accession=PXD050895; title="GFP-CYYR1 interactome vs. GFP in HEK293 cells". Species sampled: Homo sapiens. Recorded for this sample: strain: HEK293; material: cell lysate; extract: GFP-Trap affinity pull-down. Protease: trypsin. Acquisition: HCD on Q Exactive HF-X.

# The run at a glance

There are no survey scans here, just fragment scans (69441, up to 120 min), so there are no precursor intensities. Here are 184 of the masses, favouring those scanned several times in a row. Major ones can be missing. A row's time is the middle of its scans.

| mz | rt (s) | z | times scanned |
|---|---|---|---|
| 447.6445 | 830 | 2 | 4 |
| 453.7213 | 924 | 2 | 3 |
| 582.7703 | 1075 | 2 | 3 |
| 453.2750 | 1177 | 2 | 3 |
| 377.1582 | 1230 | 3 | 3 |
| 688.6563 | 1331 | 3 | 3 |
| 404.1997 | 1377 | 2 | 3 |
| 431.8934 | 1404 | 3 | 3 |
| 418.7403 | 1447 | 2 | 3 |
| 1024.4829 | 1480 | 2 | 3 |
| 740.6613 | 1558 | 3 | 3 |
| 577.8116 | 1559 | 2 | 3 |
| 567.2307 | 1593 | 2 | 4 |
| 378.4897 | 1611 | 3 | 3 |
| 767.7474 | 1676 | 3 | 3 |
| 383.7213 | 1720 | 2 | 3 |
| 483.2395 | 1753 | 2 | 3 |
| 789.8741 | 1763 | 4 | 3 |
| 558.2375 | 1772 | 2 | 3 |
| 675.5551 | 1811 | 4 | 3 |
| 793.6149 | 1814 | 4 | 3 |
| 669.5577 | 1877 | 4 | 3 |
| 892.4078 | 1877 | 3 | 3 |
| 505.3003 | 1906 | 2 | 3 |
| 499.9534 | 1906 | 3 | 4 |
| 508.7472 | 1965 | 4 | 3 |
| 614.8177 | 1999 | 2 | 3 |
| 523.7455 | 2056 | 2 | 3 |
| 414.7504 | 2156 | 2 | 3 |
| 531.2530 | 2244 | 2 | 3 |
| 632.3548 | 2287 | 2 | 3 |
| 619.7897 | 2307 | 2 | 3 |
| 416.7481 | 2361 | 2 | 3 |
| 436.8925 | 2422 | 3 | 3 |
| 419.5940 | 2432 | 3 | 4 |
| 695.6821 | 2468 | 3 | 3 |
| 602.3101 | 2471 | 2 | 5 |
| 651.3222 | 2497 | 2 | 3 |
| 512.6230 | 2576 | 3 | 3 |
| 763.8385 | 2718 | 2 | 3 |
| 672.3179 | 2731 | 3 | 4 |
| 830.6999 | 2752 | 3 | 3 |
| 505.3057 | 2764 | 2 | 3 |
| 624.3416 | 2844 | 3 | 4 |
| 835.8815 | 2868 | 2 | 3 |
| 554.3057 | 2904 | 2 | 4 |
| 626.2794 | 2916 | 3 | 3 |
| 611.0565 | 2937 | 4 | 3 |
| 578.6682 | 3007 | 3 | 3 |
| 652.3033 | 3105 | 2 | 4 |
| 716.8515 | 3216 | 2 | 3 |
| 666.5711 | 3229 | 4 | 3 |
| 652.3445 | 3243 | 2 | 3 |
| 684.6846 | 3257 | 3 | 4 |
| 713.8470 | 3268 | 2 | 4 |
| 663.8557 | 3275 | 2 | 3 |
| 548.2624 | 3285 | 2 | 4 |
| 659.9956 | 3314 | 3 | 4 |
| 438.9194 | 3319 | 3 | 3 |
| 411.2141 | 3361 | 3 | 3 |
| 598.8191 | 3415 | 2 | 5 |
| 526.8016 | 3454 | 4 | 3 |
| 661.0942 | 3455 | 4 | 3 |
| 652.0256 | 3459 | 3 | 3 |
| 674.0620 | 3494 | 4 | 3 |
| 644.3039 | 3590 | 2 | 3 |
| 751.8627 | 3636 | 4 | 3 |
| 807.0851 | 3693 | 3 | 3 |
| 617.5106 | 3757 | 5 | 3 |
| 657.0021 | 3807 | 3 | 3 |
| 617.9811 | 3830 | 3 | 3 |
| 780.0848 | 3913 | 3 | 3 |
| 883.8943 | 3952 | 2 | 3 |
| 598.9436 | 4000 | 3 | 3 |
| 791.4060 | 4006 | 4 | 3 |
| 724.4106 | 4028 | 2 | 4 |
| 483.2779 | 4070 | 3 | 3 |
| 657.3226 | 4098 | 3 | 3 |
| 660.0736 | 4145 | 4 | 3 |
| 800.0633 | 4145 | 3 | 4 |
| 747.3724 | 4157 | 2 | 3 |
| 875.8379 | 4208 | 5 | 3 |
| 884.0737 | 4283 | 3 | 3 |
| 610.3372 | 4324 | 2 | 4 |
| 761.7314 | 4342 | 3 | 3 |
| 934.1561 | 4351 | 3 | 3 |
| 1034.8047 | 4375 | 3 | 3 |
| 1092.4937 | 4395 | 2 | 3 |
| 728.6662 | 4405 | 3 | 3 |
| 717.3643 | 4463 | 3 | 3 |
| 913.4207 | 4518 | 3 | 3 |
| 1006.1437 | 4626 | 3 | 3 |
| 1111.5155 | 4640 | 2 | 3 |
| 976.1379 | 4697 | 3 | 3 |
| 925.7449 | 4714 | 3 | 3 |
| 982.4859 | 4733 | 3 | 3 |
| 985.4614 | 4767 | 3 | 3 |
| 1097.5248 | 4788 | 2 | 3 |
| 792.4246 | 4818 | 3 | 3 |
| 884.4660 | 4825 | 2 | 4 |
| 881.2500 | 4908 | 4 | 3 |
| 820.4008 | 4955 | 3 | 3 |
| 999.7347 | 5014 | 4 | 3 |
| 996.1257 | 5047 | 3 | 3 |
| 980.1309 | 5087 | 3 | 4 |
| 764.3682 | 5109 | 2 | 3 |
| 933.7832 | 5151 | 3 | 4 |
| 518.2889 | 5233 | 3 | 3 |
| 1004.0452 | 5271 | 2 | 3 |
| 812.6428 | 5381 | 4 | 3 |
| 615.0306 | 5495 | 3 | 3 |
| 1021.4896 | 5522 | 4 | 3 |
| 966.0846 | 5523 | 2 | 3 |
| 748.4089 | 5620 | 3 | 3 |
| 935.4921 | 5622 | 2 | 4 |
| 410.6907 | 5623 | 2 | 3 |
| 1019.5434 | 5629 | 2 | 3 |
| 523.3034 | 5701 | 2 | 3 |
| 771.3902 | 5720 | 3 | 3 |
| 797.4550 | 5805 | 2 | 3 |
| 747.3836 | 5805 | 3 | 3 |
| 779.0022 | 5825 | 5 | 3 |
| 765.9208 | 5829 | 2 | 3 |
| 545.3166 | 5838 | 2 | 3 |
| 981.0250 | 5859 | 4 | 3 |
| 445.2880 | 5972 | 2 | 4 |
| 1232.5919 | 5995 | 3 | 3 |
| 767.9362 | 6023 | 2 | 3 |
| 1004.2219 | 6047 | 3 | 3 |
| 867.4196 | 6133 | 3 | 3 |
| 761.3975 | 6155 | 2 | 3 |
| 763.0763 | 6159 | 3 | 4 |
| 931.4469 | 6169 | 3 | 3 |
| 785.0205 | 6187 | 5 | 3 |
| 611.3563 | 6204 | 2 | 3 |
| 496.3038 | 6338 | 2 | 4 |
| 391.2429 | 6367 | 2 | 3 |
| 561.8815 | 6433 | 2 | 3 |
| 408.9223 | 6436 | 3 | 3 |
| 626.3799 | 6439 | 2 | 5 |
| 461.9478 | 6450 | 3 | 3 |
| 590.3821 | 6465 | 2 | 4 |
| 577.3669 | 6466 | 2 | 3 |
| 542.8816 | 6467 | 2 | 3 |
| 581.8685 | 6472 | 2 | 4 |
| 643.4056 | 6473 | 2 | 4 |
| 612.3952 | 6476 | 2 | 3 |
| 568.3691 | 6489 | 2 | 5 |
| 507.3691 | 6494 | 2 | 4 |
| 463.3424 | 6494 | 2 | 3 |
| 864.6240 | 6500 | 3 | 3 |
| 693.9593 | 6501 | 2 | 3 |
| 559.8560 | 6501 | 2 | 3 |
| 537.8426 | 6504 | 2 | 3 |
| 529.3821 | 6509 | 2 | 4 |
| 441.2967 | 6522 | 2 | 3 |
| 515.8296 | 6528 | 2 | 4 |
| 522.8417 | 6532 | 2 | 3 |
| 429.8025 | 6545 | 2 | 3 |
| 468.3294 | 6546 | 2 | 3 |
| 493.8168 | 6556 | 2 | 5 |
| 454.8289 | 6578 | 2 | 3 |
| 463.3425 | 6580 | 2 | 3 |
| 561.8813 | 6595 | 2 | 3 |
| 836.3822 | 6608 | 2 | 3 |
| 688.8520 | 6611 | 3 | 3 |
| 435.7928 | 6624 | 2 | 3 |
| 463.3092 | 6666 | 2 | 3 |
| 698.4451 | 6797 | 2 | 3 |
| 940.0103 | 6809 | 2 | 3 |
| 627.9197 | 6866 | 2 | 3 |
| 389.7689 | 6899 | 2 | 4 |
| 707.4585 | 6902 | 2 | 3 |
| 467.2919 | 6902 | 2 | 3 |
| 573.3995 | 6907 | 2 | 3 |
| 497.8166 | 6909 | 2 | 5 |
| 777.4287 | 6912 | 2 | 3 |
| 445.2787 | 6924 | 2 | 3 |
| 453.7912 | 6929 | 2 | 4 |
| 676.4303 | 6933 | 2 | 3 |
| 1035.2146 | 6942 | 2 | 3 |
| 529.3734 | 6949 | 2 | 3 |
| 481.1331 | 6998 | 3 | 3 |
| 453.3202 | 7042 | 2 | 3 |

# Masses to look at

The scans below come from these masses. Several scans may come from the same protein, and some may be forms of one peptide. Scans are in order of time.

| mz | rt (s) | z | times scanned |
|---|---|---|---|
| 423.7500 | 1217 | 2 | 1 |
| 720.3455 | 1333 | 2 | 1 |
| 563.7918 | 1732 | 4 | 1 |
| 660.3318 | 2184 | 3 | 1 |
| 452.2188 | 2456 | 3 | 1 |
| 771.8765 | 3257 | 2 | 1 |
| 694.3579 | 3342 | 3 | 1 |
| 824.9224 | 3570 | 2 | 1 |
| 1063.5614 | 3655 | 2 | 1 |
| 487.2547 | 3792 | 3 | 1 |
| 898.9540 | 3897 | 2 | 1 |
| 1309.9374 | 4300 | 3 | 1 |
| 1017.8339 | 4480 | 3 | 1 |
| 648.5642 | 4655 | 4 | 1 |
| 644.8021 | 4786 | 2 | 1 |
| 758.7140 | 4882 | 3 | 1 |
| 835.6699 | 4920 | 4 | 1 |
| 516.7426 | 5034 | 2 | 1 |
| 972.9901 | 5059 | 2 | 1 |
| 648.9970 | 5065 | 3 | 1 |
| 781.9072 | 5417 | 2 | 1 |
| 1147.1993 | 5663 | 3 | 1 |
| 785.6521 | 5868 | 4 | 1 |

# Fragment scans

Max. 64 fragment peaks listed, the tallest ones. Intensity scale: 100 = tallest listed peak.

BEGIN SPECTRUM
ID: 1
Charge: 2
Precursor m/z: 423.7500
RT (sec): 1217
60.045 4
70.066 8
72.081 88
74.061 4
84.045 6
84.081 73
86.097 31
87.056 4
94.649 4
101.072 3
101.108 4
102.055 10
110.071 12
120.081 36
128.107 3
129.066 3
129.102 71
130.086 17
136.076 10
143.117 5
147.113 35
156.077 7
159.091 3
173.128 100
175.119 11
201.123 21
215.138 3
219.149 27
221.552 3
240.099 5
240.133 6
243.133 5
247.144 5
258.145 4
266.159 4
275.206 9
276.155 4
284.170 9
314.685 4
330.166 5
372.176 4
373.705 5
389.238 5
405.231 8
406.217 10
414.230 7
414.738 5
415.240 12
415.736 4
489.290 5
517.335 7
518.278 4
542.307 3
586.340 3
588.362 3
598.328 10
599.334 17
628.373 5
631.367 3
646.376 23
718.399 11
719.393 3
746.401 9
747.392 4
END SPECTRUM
Labelled peaks: nothing assigned
Possible peptides: unidentified

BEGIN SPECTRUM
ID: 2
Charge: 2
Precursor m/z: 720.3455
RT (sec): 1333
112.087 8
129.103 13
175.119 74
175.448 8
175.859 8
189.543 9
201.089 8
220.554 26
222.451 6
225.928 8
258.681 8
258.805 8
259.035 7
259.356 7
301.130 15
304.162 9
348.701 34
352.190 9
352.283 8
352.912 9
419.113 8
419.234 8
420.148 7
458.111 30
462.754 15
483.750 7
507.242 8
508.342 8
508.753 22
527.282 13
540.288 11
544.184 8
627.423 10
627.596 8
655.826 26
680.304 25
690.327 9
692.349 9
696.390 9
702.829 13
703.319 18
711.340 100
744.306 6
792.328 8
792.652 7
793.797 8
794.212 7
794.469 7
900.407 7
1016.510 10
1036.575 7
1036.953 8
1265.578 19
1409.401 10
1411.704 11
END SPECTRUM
Labelled peaks: immonium R-17 (112.09), y1 (175.12), y2 (304.16), y7^2 (462.75), y4 (540.29), y11^2 (655.83), y5 (696.39), precursor-18^2 (711.34), b7 (744.31), b8 (900.41), b11 (1265.58)
Possible peptides:
- EGAEEIDRHVER - 0.99
Source protein: Pre-mRNA-splicing factor 38B (PRPF38B, Q5VTL8)

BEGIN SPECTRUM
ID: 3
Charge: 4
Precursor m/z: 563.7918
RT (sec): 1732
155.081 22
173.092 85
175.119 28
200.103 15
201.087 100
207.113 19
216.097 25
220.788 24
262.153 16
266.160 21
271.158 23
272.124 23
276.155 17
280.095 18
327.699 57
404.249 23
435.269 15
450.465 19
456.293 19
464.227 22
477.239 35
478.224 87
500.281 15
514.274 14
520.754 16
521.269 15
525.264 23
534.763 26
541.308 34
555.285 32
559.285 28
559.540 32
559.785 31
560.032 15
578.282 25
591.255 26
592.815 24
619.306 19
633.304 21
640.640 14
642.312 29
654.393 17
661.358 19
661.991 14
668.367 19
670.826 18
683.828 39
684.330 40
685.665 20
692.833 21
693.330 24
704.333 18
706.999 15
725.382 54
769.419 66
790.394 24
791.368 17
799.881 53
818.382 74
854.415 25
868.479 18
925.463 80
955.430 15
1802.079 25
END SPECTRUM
Labelled peaks: int(SQ) (216.10), y4-18^2 (262.15), int(HK) (266.16), y4^2 (271.16), y2 (276.16), y5^2 (327.70), y3 (404.25), b8^2 (478.22), b9^2 (534.76), y4 (541.31), precursor-18^4 (559.29), precursor-17^4 (559.54), b10^2 (578.28), b5 (591.26), y10^2 (592.82), b11-18^2 (633.30), b11^2 (642.31), y5 (654.39), b12-18^2 (683.83), b12-18^2 iso1 (684.33), b12^2 (692.83), b12^2 iso1 (693.33), b6 (704.33), y6 (769.42), b14-17^2 (791.37), b14^2 (799.88), b7 (818.38), y7 (868.48), b8 (955.43)
Possible peptides:
- RMESSINHISQTVDIHKEK - 0.99
Source protein: Abl interactor 1 (ABI1, Q8IZP0) (or a close relative)
Likely co-fragmented peptide: AEAESLYQSK/2 at m/z 563.27, with b2 (201.09), b3 (272.12), y4 (525.26), y6 (725.38), y8 (925.46)

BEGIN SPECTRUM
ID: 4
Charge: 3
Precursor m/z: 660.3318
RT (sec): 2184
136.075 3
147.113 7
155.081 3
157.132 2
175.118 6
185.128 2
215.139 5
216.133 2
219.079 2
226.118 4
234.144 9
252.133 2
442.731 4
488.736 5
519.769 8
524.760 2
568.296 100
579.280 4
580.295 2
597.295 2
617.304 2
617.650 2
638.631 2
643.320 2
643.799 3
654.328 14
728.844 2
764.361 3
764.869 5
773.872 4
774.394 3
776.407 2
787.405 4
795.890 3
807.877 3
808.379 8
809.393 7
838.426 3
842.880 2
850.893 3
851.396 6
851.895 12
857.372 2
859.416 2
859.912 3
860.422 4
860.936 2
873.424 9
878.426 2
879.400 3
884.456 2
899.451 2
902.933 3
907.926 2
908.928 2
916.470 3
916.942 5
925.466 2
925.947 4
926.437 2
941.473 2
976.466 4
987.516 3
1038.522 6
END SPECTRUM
Labelled peaks: y1 (147.11), a2 (215.14), y2-18 (216.13), y2 (234.14), b10^2 (579.28), y11-18^2 (617.30), b11^2 (643.80), precursor-18^3 (654.33), b13-18^2 (764.87), b13^2 (773.87), y14-17^2 (795.89), b14^2 (809.39), y15-18^2 (859.91), y15-17^2 (860.42), b15^2 (873.42), b16-18^2 (907.93), y16-18^2 (916.47), b16^2 (916.94), y16^2 (925.47)
Possible peptides:
- ELEEARASRDEIFAQSK - 0.90
Source protein: Myosin-10 (MYH10, P35580)

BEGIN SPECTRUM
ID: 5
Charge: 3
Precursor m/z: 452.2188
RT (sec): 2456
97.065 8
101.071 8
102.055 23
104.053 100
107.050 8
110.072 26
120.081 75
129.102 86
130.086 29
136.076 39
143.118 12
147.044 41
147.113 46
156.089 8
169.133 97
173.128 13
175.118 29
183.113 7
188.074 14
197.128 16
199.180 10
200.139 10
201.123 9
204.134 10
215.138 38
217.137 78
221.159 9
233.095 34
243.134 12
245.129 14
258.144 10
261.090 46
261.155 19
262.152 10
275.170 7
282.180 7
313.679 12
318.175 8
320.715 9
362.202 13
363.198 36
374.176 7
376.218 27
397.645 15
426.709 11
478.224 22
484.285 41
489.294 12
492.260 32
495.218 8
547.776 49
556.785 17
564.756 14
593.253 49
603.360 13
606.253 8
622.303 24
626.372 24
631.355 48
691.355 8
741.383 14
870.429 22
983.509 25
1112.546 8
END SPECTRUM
Labelled peaks: immonium E (102.06), immonium M (104.05), b2-17^2 (120.08), y1 (175.12), y2 (262.15), y3 (363.20), y4 (478.22), b4 (484.29), y5 (593.25), a5 (603.36), b5 (631.36)
Possible peptides:
- VRVEFMDDTSR - 0.99
Source protein: Small ribosomal subunit protein eS28 (RPS28, P62857)

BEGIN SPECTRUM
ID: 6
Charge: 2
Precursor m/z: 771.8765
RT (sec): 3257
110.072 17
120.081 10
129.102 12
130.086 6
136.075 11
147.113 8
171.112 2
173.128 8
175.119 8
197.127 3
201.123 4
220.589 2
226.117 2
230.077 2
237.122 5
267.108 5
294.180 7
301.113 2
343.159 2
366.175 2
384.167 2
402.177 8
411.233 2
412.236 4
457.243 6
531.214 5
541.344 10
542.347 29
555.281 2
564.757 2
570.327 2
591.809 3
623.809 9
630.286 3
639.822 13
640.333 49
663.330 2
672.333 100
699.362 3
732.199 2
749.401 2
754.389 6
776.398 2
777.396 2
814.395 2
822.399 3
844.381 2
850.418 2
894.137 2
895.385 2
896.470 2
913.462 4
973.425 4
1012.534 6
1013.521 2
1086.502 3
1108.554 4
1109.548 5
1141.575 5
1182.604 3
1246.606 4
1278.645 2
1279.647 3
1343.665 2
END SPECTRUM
Labelled peaks: immonium H (110.07), immonium F (120.08), y1-18 (129.10), y1-17 (130.09), immonium Y (136.08), y1 (147.11), a2 (237.12), y2 (294.18), int(HEV) (366.18), b3-18 (384.17), b3 (402.18), y3 (457.24), b4 (531.21), y4 (570.33), b5 (630.29), y10^2 (639.82), y5 (699.36), y6 (814.40), b7 (844.38), y7 (913.46), b8 (973.43), y8 (1012.53), b9 (1086.50), y9 (1141.58), y10 (1278.65), y10 iso1 (1279.65)
Possible peptides:
- TYHEVVDEIYFK - 0.99
Source protein: Pre-mRNA-splicing factor 38B (PRPF38B, Q5VTL8)

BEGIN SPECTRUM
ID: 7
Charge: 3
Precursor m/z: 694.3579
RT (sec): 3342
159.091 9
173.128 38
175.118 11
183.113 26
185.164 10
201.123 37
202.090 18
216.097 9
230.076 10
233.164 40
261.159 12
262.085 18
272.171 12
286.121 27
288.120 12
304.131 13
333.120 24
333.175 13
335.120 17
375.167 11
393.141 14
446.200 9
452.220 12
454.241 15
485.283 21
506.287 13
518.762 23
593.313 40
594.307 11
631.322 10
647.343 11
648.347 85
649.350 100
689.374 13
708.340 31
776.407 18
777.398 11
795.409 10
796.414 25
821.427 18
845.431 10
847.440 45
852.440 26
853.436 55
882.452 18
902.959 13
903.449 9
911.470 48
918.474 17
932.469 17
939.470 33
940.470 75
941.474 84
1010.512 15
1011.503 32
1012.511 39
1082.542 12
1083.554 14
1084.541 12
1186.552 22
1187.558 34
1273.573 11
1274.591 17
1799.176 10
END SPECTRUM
Labelled peaks: y2-17 (201.12), b6^2 (333.18), b8^2 (454.24), b9^2 (518.76), b5 (594.31), b6-18 (647.34), b14-17^2 (795.41), y15-18^2 (821.43), y7 (845.43), y8 (932.47)
Possible peptides:
- QRHATALEELSEQLEQAK - 0.90
Source protein: Myosin-10 (MYH10, P35580)

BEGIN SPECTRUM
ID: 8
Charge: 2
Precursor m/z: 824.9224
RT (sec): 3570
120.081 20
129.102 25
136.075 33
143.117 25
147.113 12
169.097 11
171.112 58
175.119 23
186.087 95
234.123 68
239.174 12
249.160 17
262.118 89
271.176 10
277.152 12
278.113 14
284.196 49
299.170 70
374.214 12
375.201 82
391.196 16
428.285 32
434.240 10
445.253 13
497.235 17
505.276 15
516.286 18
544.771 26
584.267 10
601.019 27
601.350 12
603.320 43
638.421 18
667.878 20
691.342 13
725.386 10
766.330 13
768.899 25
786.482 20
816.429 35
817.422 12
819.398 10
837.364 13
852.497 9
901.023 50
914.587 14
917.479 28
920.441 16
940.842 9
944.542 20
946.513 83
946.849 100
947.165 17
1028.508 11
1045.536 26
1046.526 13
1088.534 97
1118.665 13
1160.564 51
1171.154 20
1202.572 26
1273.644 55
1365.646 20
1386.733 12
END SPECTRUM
Labelled peaks: y1-18 (129.10), immonium Y (136.08), a2 (143.12), y1 (147.11), b2 (171.11), b3 (284.20), int(IYN) (391.20), y4 (505.28), y10^2 (544.77), int(PATQAD) (584.27), y6 (691.34), y7 (819.40), y8 (920.44), y10 (1088.53), y11 (1202.57), y12 (1365.65)
Possible peptides:
- AVIYNPATQADWTAK - 0.98
Source protein: Myosin-10 (MYH10, P35580)
Likely co-fragmented peptide: NFILDQTNVSAAAQR/2 at m/z 824.43, with y1 (175.12), b2 (262.12), y3 (374.21), b3 (375.20), y4 (445.25), y5 (516.29), y6 (603.32), y8 (816.43), y9 (917.48), b9 (1045.54), y11 (1160.56), y12 (1273.64), y13 (1386.73)

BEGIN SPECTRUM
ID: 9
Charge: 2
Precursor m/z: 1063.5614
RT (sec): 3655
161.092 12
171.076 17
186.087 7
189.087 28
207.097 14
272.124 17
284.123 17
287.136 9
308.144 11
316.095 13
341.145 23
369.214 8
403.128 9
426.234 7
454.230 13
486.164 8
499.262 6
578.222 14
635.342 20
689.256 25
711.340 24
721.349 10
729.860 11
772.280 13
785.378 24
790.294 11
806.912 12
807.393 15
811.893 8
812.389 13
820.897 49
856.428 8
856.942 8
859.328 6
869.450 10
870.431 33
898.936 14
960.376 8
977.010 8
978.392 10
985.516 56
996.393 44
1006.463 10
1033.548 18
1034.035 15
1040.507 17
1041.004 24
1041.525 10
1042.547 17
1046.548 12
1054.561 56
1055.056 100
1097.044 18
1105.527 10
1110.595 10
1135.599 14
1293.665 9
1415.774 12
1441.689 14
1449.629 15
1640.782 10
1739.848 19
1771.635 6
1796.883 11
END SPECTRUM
Labelled peaks: b7 (711.34), precursor-18^2 (1054.56), precursor-17^2 (1055.06), y12 (1415.77)
Possible peptides:
- GPVREGDVLTLLESEREAR - 0.60
Source protein: Small ribosomal subunit protein eS28 (RPS28, P62857), if the peptide is right
Likely co-fragmented peptide: KYTELPHGAISEDQAVGPADIPCDSTGQTST/3 at m/z 1063.49, with y2 (207.10), y3 (308.14), b5 (635.34), b7 (869.45), y10 (996.39), b10 (1110.60), b13 (1441.69), b15 (1640.78), b17 (1796.88)

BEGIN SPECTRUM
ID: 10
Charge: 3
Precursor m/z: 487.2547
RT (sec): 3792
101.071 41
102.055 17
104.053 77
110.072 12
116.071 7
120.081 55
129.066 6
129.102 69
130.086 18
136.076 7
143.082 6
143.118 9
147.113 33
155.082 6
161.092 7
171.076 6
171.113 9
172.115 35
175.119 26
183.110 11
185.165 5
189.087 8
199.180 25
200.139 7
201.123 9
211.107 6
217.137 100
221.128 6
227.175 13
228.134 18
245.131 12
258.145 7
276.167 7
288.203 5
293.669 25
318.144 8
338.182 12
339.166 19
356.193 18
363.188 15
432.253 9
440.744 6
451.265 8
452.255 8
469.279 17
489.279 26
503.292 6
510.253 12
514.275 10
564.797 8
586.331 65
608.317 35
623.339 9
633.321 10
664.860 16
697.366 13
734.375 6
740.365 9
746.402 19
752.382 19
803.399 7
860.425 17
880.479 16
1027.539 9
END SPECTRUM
Labelled peaks: immonium E (102.06), immonium M (104.05), immonium F (120.08), y1-18 (129.10), y1-17 (130.09), y1 (147.11), int(ST-28) (161.09), int(ST-18) (171.08), int(ST) (189.09), int(LS) (201.12), a2 (217.14), b2 (245.13), y2-18 (258.15), y3 (363.19), y7^2 (440.74), y4 (510.25), y8^2 (514.28), y9^2 (564.80), y10^2 (608.32), y5 (623.34), y11^2 (664.86), y6-18 (734.38), y6 (752.38), y7 (880.48), y8 (1027.54)
Possible peptides:
- MLSTFKELFSEK - 0.99
Source protein: Gem-associated protein 5 (GEMIN5, Q8TEQ6)

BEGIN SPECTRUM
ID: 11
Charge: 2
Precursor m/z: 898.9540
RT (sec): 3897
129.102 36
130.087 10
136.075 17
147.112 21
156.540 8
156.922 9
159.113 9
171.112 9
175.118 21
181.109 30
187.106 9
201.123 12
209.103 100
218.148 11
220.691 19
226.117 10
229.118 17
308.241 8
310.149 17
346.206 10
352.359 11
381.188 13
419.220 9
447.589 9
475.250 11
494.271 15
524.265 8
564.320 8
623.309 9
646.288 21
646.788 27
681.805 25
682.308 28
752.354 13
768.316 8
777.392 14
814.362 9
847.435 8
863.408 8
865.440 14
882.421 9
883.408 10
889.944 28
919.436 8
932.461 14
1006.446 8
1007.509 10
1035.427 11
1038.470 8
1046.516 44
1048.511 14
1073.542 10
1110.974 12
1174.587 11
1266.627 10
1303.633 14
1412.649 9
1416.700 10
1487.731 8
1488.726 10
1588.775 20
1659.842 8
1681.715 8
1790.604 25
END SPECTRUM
Labelled peaks: y1-18 (129.10), y1-17 (130.09), y1 (147.11), a2 (181.11), y2-17 (201.12), b2 (209.10), y2 (218.15), b3 (310.15), y3 (346.21), b4 (381.19), y4 (475.25), b5 (494.27), b6 (623.31), b7 (752.35), b8-18 (847.44), b8 (865.44), precursor-18^2 (889.94), y8 (932.46), y10 (1174.59), y11 (1303.63), y12 (1416.70), y13 (1487.73), y13 iso1 (1488.73), y14 (1588.78), y15 (1659.84)
Possible peptides:
- HATALEELSEQLEQAK - 0.99
Source protein: Myosin-10 (MYH10, P35580)

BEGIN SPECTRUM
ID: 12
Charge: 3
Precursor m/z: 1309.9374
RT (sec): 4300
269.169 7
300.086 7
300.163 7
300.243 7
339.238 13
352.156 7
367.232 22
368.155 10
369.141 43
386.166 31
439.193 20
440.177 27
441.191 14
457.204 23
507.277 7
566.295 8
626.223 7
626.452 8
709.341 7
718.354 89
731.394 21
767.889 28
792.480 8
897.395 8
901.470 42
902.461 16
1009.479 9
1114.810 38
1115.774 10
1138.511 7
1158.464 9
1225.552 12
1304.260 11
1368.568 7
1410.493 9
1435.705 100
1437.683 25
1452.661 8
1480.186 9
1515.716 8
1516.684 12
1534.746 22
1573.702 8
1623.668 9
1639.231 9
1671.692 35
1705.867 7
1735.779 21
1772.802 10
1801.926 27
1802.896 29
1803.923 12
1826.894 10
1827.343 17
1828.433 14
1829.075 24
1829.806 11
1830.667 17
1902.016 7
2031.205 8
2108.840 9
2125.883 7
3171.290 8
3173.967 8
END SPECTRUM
Labelled peaks: nothing assigned
Possible peptides: not identified

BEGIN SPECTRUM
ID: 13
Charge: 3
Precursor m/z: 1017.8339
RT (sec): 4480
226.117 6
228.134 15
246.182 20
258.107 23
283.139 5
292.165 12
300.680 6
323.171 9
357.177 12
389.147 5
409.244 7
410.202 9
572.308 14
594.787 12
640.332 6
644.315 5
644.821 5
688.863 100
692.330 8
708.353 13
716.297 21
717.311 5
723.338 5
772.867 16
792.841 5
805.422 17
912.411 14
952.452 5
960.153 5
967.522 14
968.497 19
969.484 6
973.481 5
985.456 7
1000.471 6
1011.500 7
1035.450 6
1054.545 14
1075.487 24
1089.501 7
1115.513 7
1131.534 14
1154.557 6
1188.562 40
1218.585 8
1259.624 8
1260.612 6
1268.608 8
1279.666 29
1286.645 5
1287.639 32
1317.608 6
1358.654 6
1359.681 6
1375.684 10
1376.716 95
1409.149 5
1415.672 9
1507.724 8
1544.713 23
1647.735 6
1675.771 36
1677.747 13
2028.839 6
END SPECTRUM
Labelled peaks: b3-18 (226.12), int(VQ) (228.13), y2 (246.18), int(QE) (258.11), int(PAN) (283.14), int(YK) (292.17), int(PPQ) (323.17), int(VQE) (357.18), int(QEM) (389.15), y3 (409.24), int(PPQS) (410.20), y4 (572.31), b11^2 (594.79), y11^2 (640.33), b12^2 (644.32), b12^2 iso1 (644.82), y12^2 (688.86), b13^2 (708.35), b7 (716.30), b14^2 (772.87), b9 (912.41), y8 (967.52), y9 (1054.55), b10 (1075.49), b11 (1188.56), y11 (1279.67), b12 (1287.64), y12-17 (1359.68), y12 (1376.72), b13 (1415.67), b14 (1544.71), b15 (1675.77)
Possible peptides:
- VSGDYGHPVYIVQEMPPQSPANIYYKV - 0.99
Source protein: Ephrin-B2 (EFNB2, P52799) (or a close relative)

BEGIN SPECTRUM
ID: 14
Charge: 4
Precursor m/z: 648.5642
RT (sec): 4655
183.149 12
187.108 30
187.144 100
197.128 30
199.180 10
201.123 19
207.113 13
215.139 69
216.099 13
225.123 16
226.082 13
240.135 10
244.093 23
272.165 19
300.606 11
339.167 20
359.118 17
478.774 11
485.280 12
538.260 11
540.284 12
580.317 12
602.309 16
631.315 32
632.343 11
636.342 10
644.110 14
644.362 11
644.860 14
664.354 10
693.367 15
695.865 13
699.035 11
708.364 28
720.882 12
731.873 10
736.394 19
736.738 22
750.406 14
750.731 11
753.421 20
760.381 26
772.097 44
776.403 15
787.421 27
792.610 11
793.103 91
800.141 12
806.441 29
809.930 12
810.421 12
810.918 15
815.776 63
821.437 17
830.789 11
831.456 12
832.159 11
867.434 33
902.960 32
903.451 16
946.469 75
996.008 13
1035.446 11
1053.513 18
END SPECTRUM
Labelled peaks: a2 (215.14), b2-18 (225.12), b3-18 (339.17), int(NED) (359.12), y4 (538.26), y13^3 (540.28), y15^3 (602.31), y16^3 (631.32), y11^2 (695.87), y6 (708.36), y12^2 (760.38), y13^2 (809.93), y7 (821.44), y14^2 (867.43), y15^2 (902.96), y16^2 (946.47), y17^2 (996.01), y18^2 (1053.51)
Possible peptides:
- ELNEDVSADVEERFHLGLFTDR - 0.99
Source protein: Gem-associated protein 5 (GEMIN5, Q8TEQ6)

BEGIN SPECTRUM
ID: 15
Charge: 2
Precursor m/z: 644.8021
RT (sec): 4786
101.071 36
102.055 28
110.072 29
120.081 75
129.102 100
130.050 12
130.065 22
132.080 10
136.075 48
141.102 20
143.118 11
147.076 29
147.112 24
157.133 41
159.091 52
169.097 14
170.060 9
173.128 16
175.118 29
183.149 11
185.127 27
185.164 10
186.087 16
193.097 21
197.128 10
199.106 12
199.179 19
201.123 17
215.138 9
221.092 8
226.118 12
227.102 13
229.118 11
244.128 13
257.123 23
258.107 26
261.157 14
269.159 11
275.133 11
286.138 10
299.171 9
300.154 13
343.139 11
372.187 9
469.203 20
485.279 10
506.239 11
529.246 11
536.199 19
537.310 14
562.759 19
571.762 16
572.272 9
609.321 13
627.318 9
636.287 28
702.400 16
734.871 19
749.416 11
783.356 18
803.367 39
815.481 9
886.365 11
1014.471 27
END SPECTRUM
Labelled peaks: immonium Q (101.07), immonium E (102.06), y1-17 (130.05), y1 (147.08), b2-18 (226.12), b2-17 (227.10), b2 (244.13), y2-18 (257.12), y2-17 (258.11), y2 (275.13), b3 (372.19), b4-17 (469.20), y4 (506.24), b10-18^2 (562.76), b10^2 (571.76), precursor-17^2 (636.29), b7 (783.36), y7 (803.37), b8 (886.37), b9 (1014.47)
Possible peptides:
- KDQNPAECKQQ - 0.99
Source protein: Nucleosome assembly protein 1-like 1 (NAP1L1, P55209)

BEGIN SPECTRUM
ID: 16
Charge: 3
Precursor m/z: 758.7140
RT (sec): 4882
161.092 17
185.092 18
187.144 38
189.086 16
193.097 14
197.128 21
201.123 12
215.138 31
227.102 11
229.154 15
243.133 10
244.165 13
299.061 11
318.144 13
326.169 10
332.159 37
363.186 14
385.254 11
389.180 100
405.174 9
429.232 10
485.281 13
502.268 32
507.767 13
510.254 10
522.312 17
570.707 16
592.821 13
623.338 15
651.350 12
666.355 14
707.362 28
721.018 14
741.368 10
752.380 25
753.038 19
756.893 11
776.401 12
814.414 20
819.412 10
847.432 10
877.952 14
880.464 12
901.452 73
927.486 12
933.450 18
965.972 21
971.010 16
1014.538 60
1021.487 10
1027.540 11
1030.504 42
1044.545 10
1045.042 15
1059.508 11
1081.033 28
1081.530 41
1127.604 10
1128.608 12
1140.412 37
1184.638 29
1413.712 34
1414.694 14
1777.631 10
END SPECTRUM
Against scan 10, the neutral mass is about 814.38 Da heavier. The peaks in common include scan 10's y3, y4, y5, y6, y7 and y8. Shifted by that mass: that scan's b2 to 1059.51 (b9 here).
Labelled peaks: a2 (187.14), b2-18 (197.13), b2 (215.14), b3-18 (326.17), y3 (363.19), y4 (510.25), y5 (623.34), y18^3 (721.02), y6 (752.38), precursor-17^3 (753.04), y7 (880.46), y15^2 (901.45), y16^2 (965.97), y17-18^2 (1021.49), y8 (1027.54), y17^2 (1030.50), b9 (1059.51), y18^2 (1081.03), y18^2 iso1 (1081.53)
Possible peptides:
- LTEEGERMLSTFKELFSEK - 0.99
Source protein: Gem-associated protein 5 (GEMIN5, Q8TEQ6)

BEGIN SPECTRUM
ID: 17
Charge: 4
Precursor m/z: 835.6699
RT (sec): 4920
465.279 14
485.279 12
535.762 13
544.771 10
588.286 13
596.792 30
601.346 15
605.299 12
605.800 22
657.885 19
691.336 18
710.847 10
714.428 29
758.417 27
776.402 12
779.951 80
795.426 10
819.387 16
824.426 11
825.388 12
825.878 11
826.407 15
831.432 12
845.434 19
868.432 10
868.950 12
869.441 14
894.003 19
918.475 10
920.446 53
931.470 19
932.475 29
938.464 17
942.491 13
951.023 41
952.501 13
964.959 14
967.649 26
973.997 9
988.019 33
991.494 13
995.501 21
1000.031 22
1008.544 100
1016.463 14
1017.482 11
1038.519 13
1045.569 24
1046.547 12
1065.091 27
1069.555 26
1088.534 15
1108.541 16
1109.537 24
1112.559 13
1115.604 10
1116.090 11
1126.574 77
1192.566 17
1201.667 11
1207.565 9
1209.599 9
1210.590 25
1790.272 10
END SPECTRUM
Against scan 8, this peptide measures about 1690.82 Da heavier. Recurring here: that scan's y6, y7, y8, y10 and y10^2.
Labelled peaks: y10-18^2 (535.76), y10^2 (544.77), b15^3 (588.29), y6 (691.34), b12^2 (710.85), y7 (819.39), y8 (920.45), b16^2 (931.47), b17^2 (988.02), y9 (991.49), b18^2 (1069.56), y10 (1088.53), b19^2 (1126.57)
Possible peptides:
- TGLEDPERYLFVDRAVIYNPATQADWTAK - 0.90
Source protein: Myosin-10 (MYH10, P35580)

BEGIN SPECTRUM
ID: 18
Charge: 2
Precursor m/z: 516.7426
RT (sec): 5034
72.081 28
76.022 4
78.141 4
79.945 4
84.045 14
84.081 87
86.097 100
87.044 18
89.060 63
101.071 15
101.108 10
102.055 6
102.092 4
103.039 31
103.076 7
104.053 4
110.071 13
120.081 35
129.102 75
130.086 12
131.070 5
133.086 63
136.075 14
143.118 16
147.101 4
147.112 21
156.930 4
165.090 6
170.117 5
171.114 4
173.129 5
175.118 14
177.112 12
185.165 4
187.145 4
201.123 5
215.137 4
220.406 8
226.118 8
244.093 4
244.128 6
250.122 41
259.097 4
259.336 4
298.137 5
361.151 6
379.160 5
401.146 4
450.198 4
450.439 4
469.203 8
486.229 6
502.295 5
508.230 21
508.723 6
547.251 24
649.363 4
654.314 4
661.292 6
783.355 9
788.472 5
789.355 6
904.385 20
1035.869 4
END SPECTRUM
Compared with scan 15, this peptide measures about 256.12 Da lighter. Recurring here: that scan's b2 and b7. Shifted by that mass: scan 15's y4 to 250.12 (y2 here), y7 to 547.25 (y5 here).
Labelled peaks: immonium E-18 (84.05), immonium K-17 (84.08), immonium Q (101.07), a1 (101.11), immonium E (102.06), y1-18 (129.10), y1-17 (130.09), y1 (147.11), b2-18 (226.12), b2 (244.13), y2 (250.12), int(PAE) (298.14), y3-18 (361.15), y3 (379.16), int(PAEC) (401.15), y4 (450.20), b4-17 (469.20), b4 (486.23), precursor-17^2 (508.23), y5 (547.25), b6 (654.31), y6 (661.29), b7 (783.36), y7 (789.36), y8 (904.39)
Possible peptides:
- KDQNPAECK - 0.99
Source protein: Nucleosome assembly protein 1-like 1 (NAP1L1, P55209)

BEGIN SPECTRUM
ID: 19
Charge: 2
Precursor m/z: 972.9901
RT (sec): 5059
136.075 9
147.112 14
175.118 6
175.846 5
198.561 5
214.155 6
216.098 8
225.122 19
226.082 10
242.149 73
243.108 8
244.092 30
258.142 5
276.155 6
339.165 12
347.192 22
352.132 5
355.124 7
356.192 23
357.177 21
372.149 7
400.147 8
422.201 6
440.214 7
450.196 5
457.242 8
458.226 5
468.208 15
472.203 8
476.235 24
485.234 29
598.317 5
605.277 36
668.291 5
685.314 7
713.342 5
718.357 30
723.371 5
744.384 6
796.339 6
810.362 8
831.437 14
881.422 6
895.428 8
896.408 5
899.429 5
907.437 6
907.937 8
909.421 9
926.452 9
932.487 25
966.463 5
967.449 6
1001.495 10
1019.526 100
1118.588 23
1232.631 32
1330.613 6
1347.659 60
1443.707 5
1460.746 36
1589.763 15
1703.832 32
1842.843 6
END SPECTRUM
Labelled peaks: y1 (147.11), a2 (214.16), int(NE-28) (216.10), b2-17 (225.12), int(NE-18) (226.08), b2 (242.15), int(QN) (243.11), int(NE) (244.09), y2-18 (258.14), y2 (276.16), b3-17 (339.17), y3 (347.19), b3 (356.19), int(NEL) (357.18), int(QNE) (372.15), a4 (457.24), y4-18 (458.23), b4-17 (468.21), int(NELD) (472.20), y4 (476.24), b4 (485.23), b5 (598.32), y5 (605.28), b6 (713.34), y6 (718.36), b7-17 (810.36), y7 (831.44), y16-18^2 (907.44), y16-17^2 (907.94), b8-17 (909.42), b8 (926.45), y8 (932.49), y9 (1019.53), y10 (1118.59), y11 (1232.63), y12 (1347.66), y13-17 (1443.71), y13 (1460.75), y14 (1589.76), y15 (1703.83)
Possible peptides:
- LQNELDNVSTLLEEAEK - 0.99
Source protein: Myosin-10 (MYH10, P35580)

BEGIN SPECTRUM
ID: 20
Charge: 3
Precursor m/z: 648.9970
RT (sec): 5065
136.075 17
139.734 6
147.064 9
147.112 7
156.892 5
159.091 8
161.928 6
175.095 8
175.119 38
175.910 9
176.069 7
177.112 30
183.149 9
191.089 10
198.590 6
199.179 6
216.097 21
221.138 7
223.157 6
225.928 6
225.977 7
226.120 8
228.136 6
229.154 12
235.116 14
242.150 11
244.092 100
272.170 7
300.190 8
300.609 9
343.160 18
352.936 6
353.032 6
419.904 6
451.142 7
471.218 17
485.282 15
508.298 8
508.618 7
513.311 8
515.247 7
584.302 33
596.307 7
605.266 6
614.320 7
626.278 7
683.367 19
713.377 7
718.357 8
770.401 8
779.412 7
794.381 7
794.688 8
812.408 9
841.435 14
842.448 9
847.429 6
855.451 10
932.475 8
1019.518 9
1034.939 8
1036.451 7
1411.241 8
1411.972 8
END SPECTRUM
The same neutral mass as scan 19, in a different charge state and at about the same time. Shared peaks include that scan's b2, y1, y5, y6, y8 and y9.
Labelled peaks: y1 (147.11), b2 (242.15), y5 (605.27), y6 (718.36), y8 (932.48), y9 (1019.52)
Possible peptides:
- LQNELDNVSTLLEEAEK - 0.90
Source protein: Myosin-10 (MYH10, P35580)

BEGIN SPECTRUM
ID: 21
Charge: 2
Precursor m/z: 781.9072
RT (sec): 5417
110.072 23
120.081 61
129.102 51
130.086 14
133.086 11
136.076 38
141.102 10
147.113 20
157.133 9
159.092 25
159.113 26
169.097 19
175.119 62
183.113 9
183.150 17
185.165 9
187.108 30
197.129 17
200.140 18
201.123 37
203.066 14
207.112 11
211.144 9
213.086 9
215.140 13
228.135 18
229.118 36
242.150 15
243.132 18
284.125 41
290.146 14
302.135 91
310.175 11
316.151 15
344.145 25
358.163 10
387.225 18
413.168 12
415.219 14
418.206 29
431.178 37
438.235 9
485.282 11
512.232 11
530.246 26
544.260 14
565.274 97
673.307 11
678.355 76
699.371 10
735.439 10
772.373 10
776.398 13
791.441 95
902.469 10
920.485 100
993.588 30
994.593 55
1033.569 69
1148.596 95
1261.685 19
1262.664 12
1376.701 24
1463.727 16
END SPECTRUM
Labelled peaks: immonium F (120.08), a2 (159.11), b2-18 (169.10), y1 (175.12), b2 (187.11), int(DL-28) (201.12), int(SD) (203.07), int(LE-28) (215.14), int(DL) (229.12), int(LE) (243.13), b3-18 (284.13), y2 (290.15), b3 (302.14), int(SDL) (316.15), int(DLD) (344.15), int(DLE) (358.16), a4 (387.23), b4 (415.22), y3 (418.21), int(SDLD) (431.18), b5-18 (512.23), b5 (530.25), y4 (565.27), y5 (678.36), b7 (772.37), y6 (791.44), y7-18 (902.47), y7 (920.49), y8 (1033.57), y9 (1148.60), y10 (1261.69), y11 (1376.70), y12 (1463.73)
Possible peptides:
- VSDLDLELLFQDR - 0.99
Source protein: tRNA (guanosine(18)-2'-O)-methyltransferase TARBP1 (TARBP1, Q13395)

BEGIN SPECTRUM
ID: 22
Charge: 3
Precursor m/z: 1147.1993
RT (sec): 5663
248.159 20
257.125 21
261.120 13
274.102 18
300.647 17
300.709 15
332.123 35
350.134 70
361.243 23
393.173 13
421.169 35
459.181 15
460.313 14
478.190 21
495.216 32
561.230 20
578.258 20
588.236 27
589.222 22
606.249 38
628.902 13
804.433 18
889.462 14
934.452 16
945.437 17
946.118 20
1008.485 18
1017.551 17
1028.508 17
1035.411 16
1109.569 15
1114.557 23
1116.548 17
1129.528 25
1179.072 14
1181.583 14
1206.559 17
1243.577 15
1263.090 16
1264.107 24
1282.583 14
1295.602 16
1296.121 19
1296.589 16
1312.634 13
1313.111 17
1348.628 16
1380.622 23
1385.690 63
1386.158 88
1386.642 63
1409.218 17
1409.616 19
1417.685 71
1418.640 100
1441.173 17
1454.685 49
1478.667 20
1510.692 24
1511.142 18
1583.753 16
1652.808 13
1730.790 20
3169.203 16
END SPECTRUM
Labelled peaks: y2 (248.16), int(AGQ) (257.13), int(SDA) (274.10), b3-18 (332.12), b3 (350.13), y3 (361.24), a4 (393.17), b4 (421.17), y4 (460.31), b5 (478.19), a6 (578.26), b6-18 (588.24), b6-17 (589.22), b6 (606.25), y7 (804.43), y15^2 (934.45), y9 (1114.56), y20-17^2 (1243.58), b12 (1296.59), y23^2 (1417.69), y13 (1583.75)
Possible peptides:
- FSDAGQPM(+15.99)SFVLEFHFEPNEYFTNEVLTK - 0.90
Source protein: Nucleosome assembly protein 1-like 1 (NAP1L1, P55209)

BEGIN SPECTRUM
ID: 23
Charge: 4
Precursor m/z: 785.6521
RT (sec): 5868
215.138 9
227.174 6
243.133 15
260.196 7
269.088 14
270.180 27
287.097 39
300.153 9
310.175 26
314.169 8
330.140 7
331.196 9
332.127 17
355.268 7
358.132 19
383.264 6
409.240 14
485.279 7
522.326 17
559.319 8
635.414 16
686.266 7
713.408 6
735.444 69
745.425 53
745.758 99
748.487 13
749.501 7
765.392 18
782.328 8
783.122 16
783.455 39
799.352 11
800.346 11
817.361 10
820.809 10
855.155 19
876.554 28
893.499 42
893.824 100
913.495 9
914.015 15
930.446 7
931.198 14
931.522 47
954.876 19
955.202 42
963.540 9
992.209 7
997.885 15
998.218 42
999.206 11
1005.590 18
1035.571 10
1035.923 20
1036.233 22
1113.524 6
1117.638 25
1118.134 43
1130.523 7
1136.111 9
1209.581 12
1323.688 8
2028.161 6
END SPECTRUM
Labelled peaks: y2 (260.20), b3 (270.18), a4 (355.27), b4 (383.26), y4 (522.33), y5 (635.41), y6 (748.49), y8 (876.55), y9 (1005.59)
Possible peptides:
- VVAIYDYTKDKDDELSFMEGAIIYVIK as its M+1 isotope - 0.90
Source protein: Abl interactor 1 (ABI1, Q8IZP0)

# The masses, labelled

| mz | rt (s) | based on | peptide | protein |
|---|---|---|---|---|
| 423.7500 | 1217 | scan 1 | not assigned | - |
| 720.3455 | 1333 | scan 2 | EGAEEIDRHVER | PRPF38B |
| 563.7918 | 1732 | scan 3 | RMESSINHISQTVDIHKEK | ABI1 (or a close relative) |
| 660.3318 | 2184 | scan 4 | ELEEARASRDEIFAQSK | MYH10 |
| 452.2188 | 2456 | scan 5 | VRVEFMDDTSR | RPS28 |
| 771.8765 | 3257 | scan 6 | TYHEVVDEIYFK | PRPF38B |
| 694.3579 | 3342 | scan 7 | QRHATALEELSEQLEQAK | MYH10 |
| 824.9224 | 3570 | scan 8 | AVIYNPATQADWTAK | MYH10 |
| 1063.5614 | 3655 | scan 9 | GPVREGDVLTLLESEREAR (uncertain) | RPS28, if the peptide is right |
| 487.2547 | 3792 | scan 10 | MLSTFKELFSEK | GEMIN5 |
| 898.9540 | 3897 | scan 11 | HATALEELSEQLEQAK | MYH10 |
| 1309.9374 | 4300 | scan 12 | not assigned | - |
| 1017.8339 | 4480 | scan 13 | VSGDYGHPVYIVQEMPPQSPANIYYKV | EFNB2 (or a close relative) |
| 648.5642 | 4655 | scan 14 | ELNEDVSADVEERFHLGLFTDR | GEMIN5 |
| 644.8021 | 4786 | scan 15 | KDQNPAECKQQ | NAP1L1 |
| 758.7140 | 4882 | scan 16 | LTEEGERMLSTFKELFSEK | GEMIN5 |
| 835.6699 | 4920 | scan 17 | TGLEDPERYLFVDRAVIYNPATQADWTAK | MYH10 |
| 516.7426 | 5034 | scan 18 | KDQNPAECK | NAP1L1 |
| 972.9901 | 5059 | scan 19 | LQNELDNVSTLLEEAEK | MYH10 |
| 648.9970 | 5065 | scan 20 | LQNELDNVSTLLEEAEK | MYH10 |
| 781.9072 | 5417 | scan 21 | VSDLDLELLFQDR | TARBP1 |
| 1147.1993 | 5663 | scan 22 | FSDAGQPM(+15.99)SFVLEFHFEPNEYFTNEVLTK | NAP1L1 |
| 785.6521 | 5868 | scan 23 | VVAIYDYTKDKDDELSFMEGAIIYVIK as its M+1 isotope | ABI1 |

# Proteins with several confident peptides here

- Scans 2 and 6: 2 peptides of Pre-mRNA-splicing factor 38B (PRPF38B, Q5VTL8). These scans cover residues 81-92 and 246-257 of its 546 residues.
- Scans 3 and 23: 2 peptides of Abl interactor 1 (ABI1, Q8IZP0). These scans cover residues 85-103 and 451-477 of its 508 residues. 1 of the peptides could also come from a close relative.
- Scans 4, 7, 8, 11, 17, 19 and 20: 6 peptides of Myosin-10 (MYH10, P35580). These scans cover residues 5-33, 1199-1216, 1285-1301 and 1660-1676 of its 1976 residues.
- Scans 10, 14 and 16: 3 peptides of Gem-associated protein 5 (GEMIN5, Q8TEQ6). These scans cover residues 878-899 and 1345-1363 of its 1508 residues.
- Scans 15, 18 and 22: 3 peptides of Nucleosome assembly protein 1-like 1 (NAP1L1, P55209). These scans cover residues 203-231 and 381-391 of its 391 residues.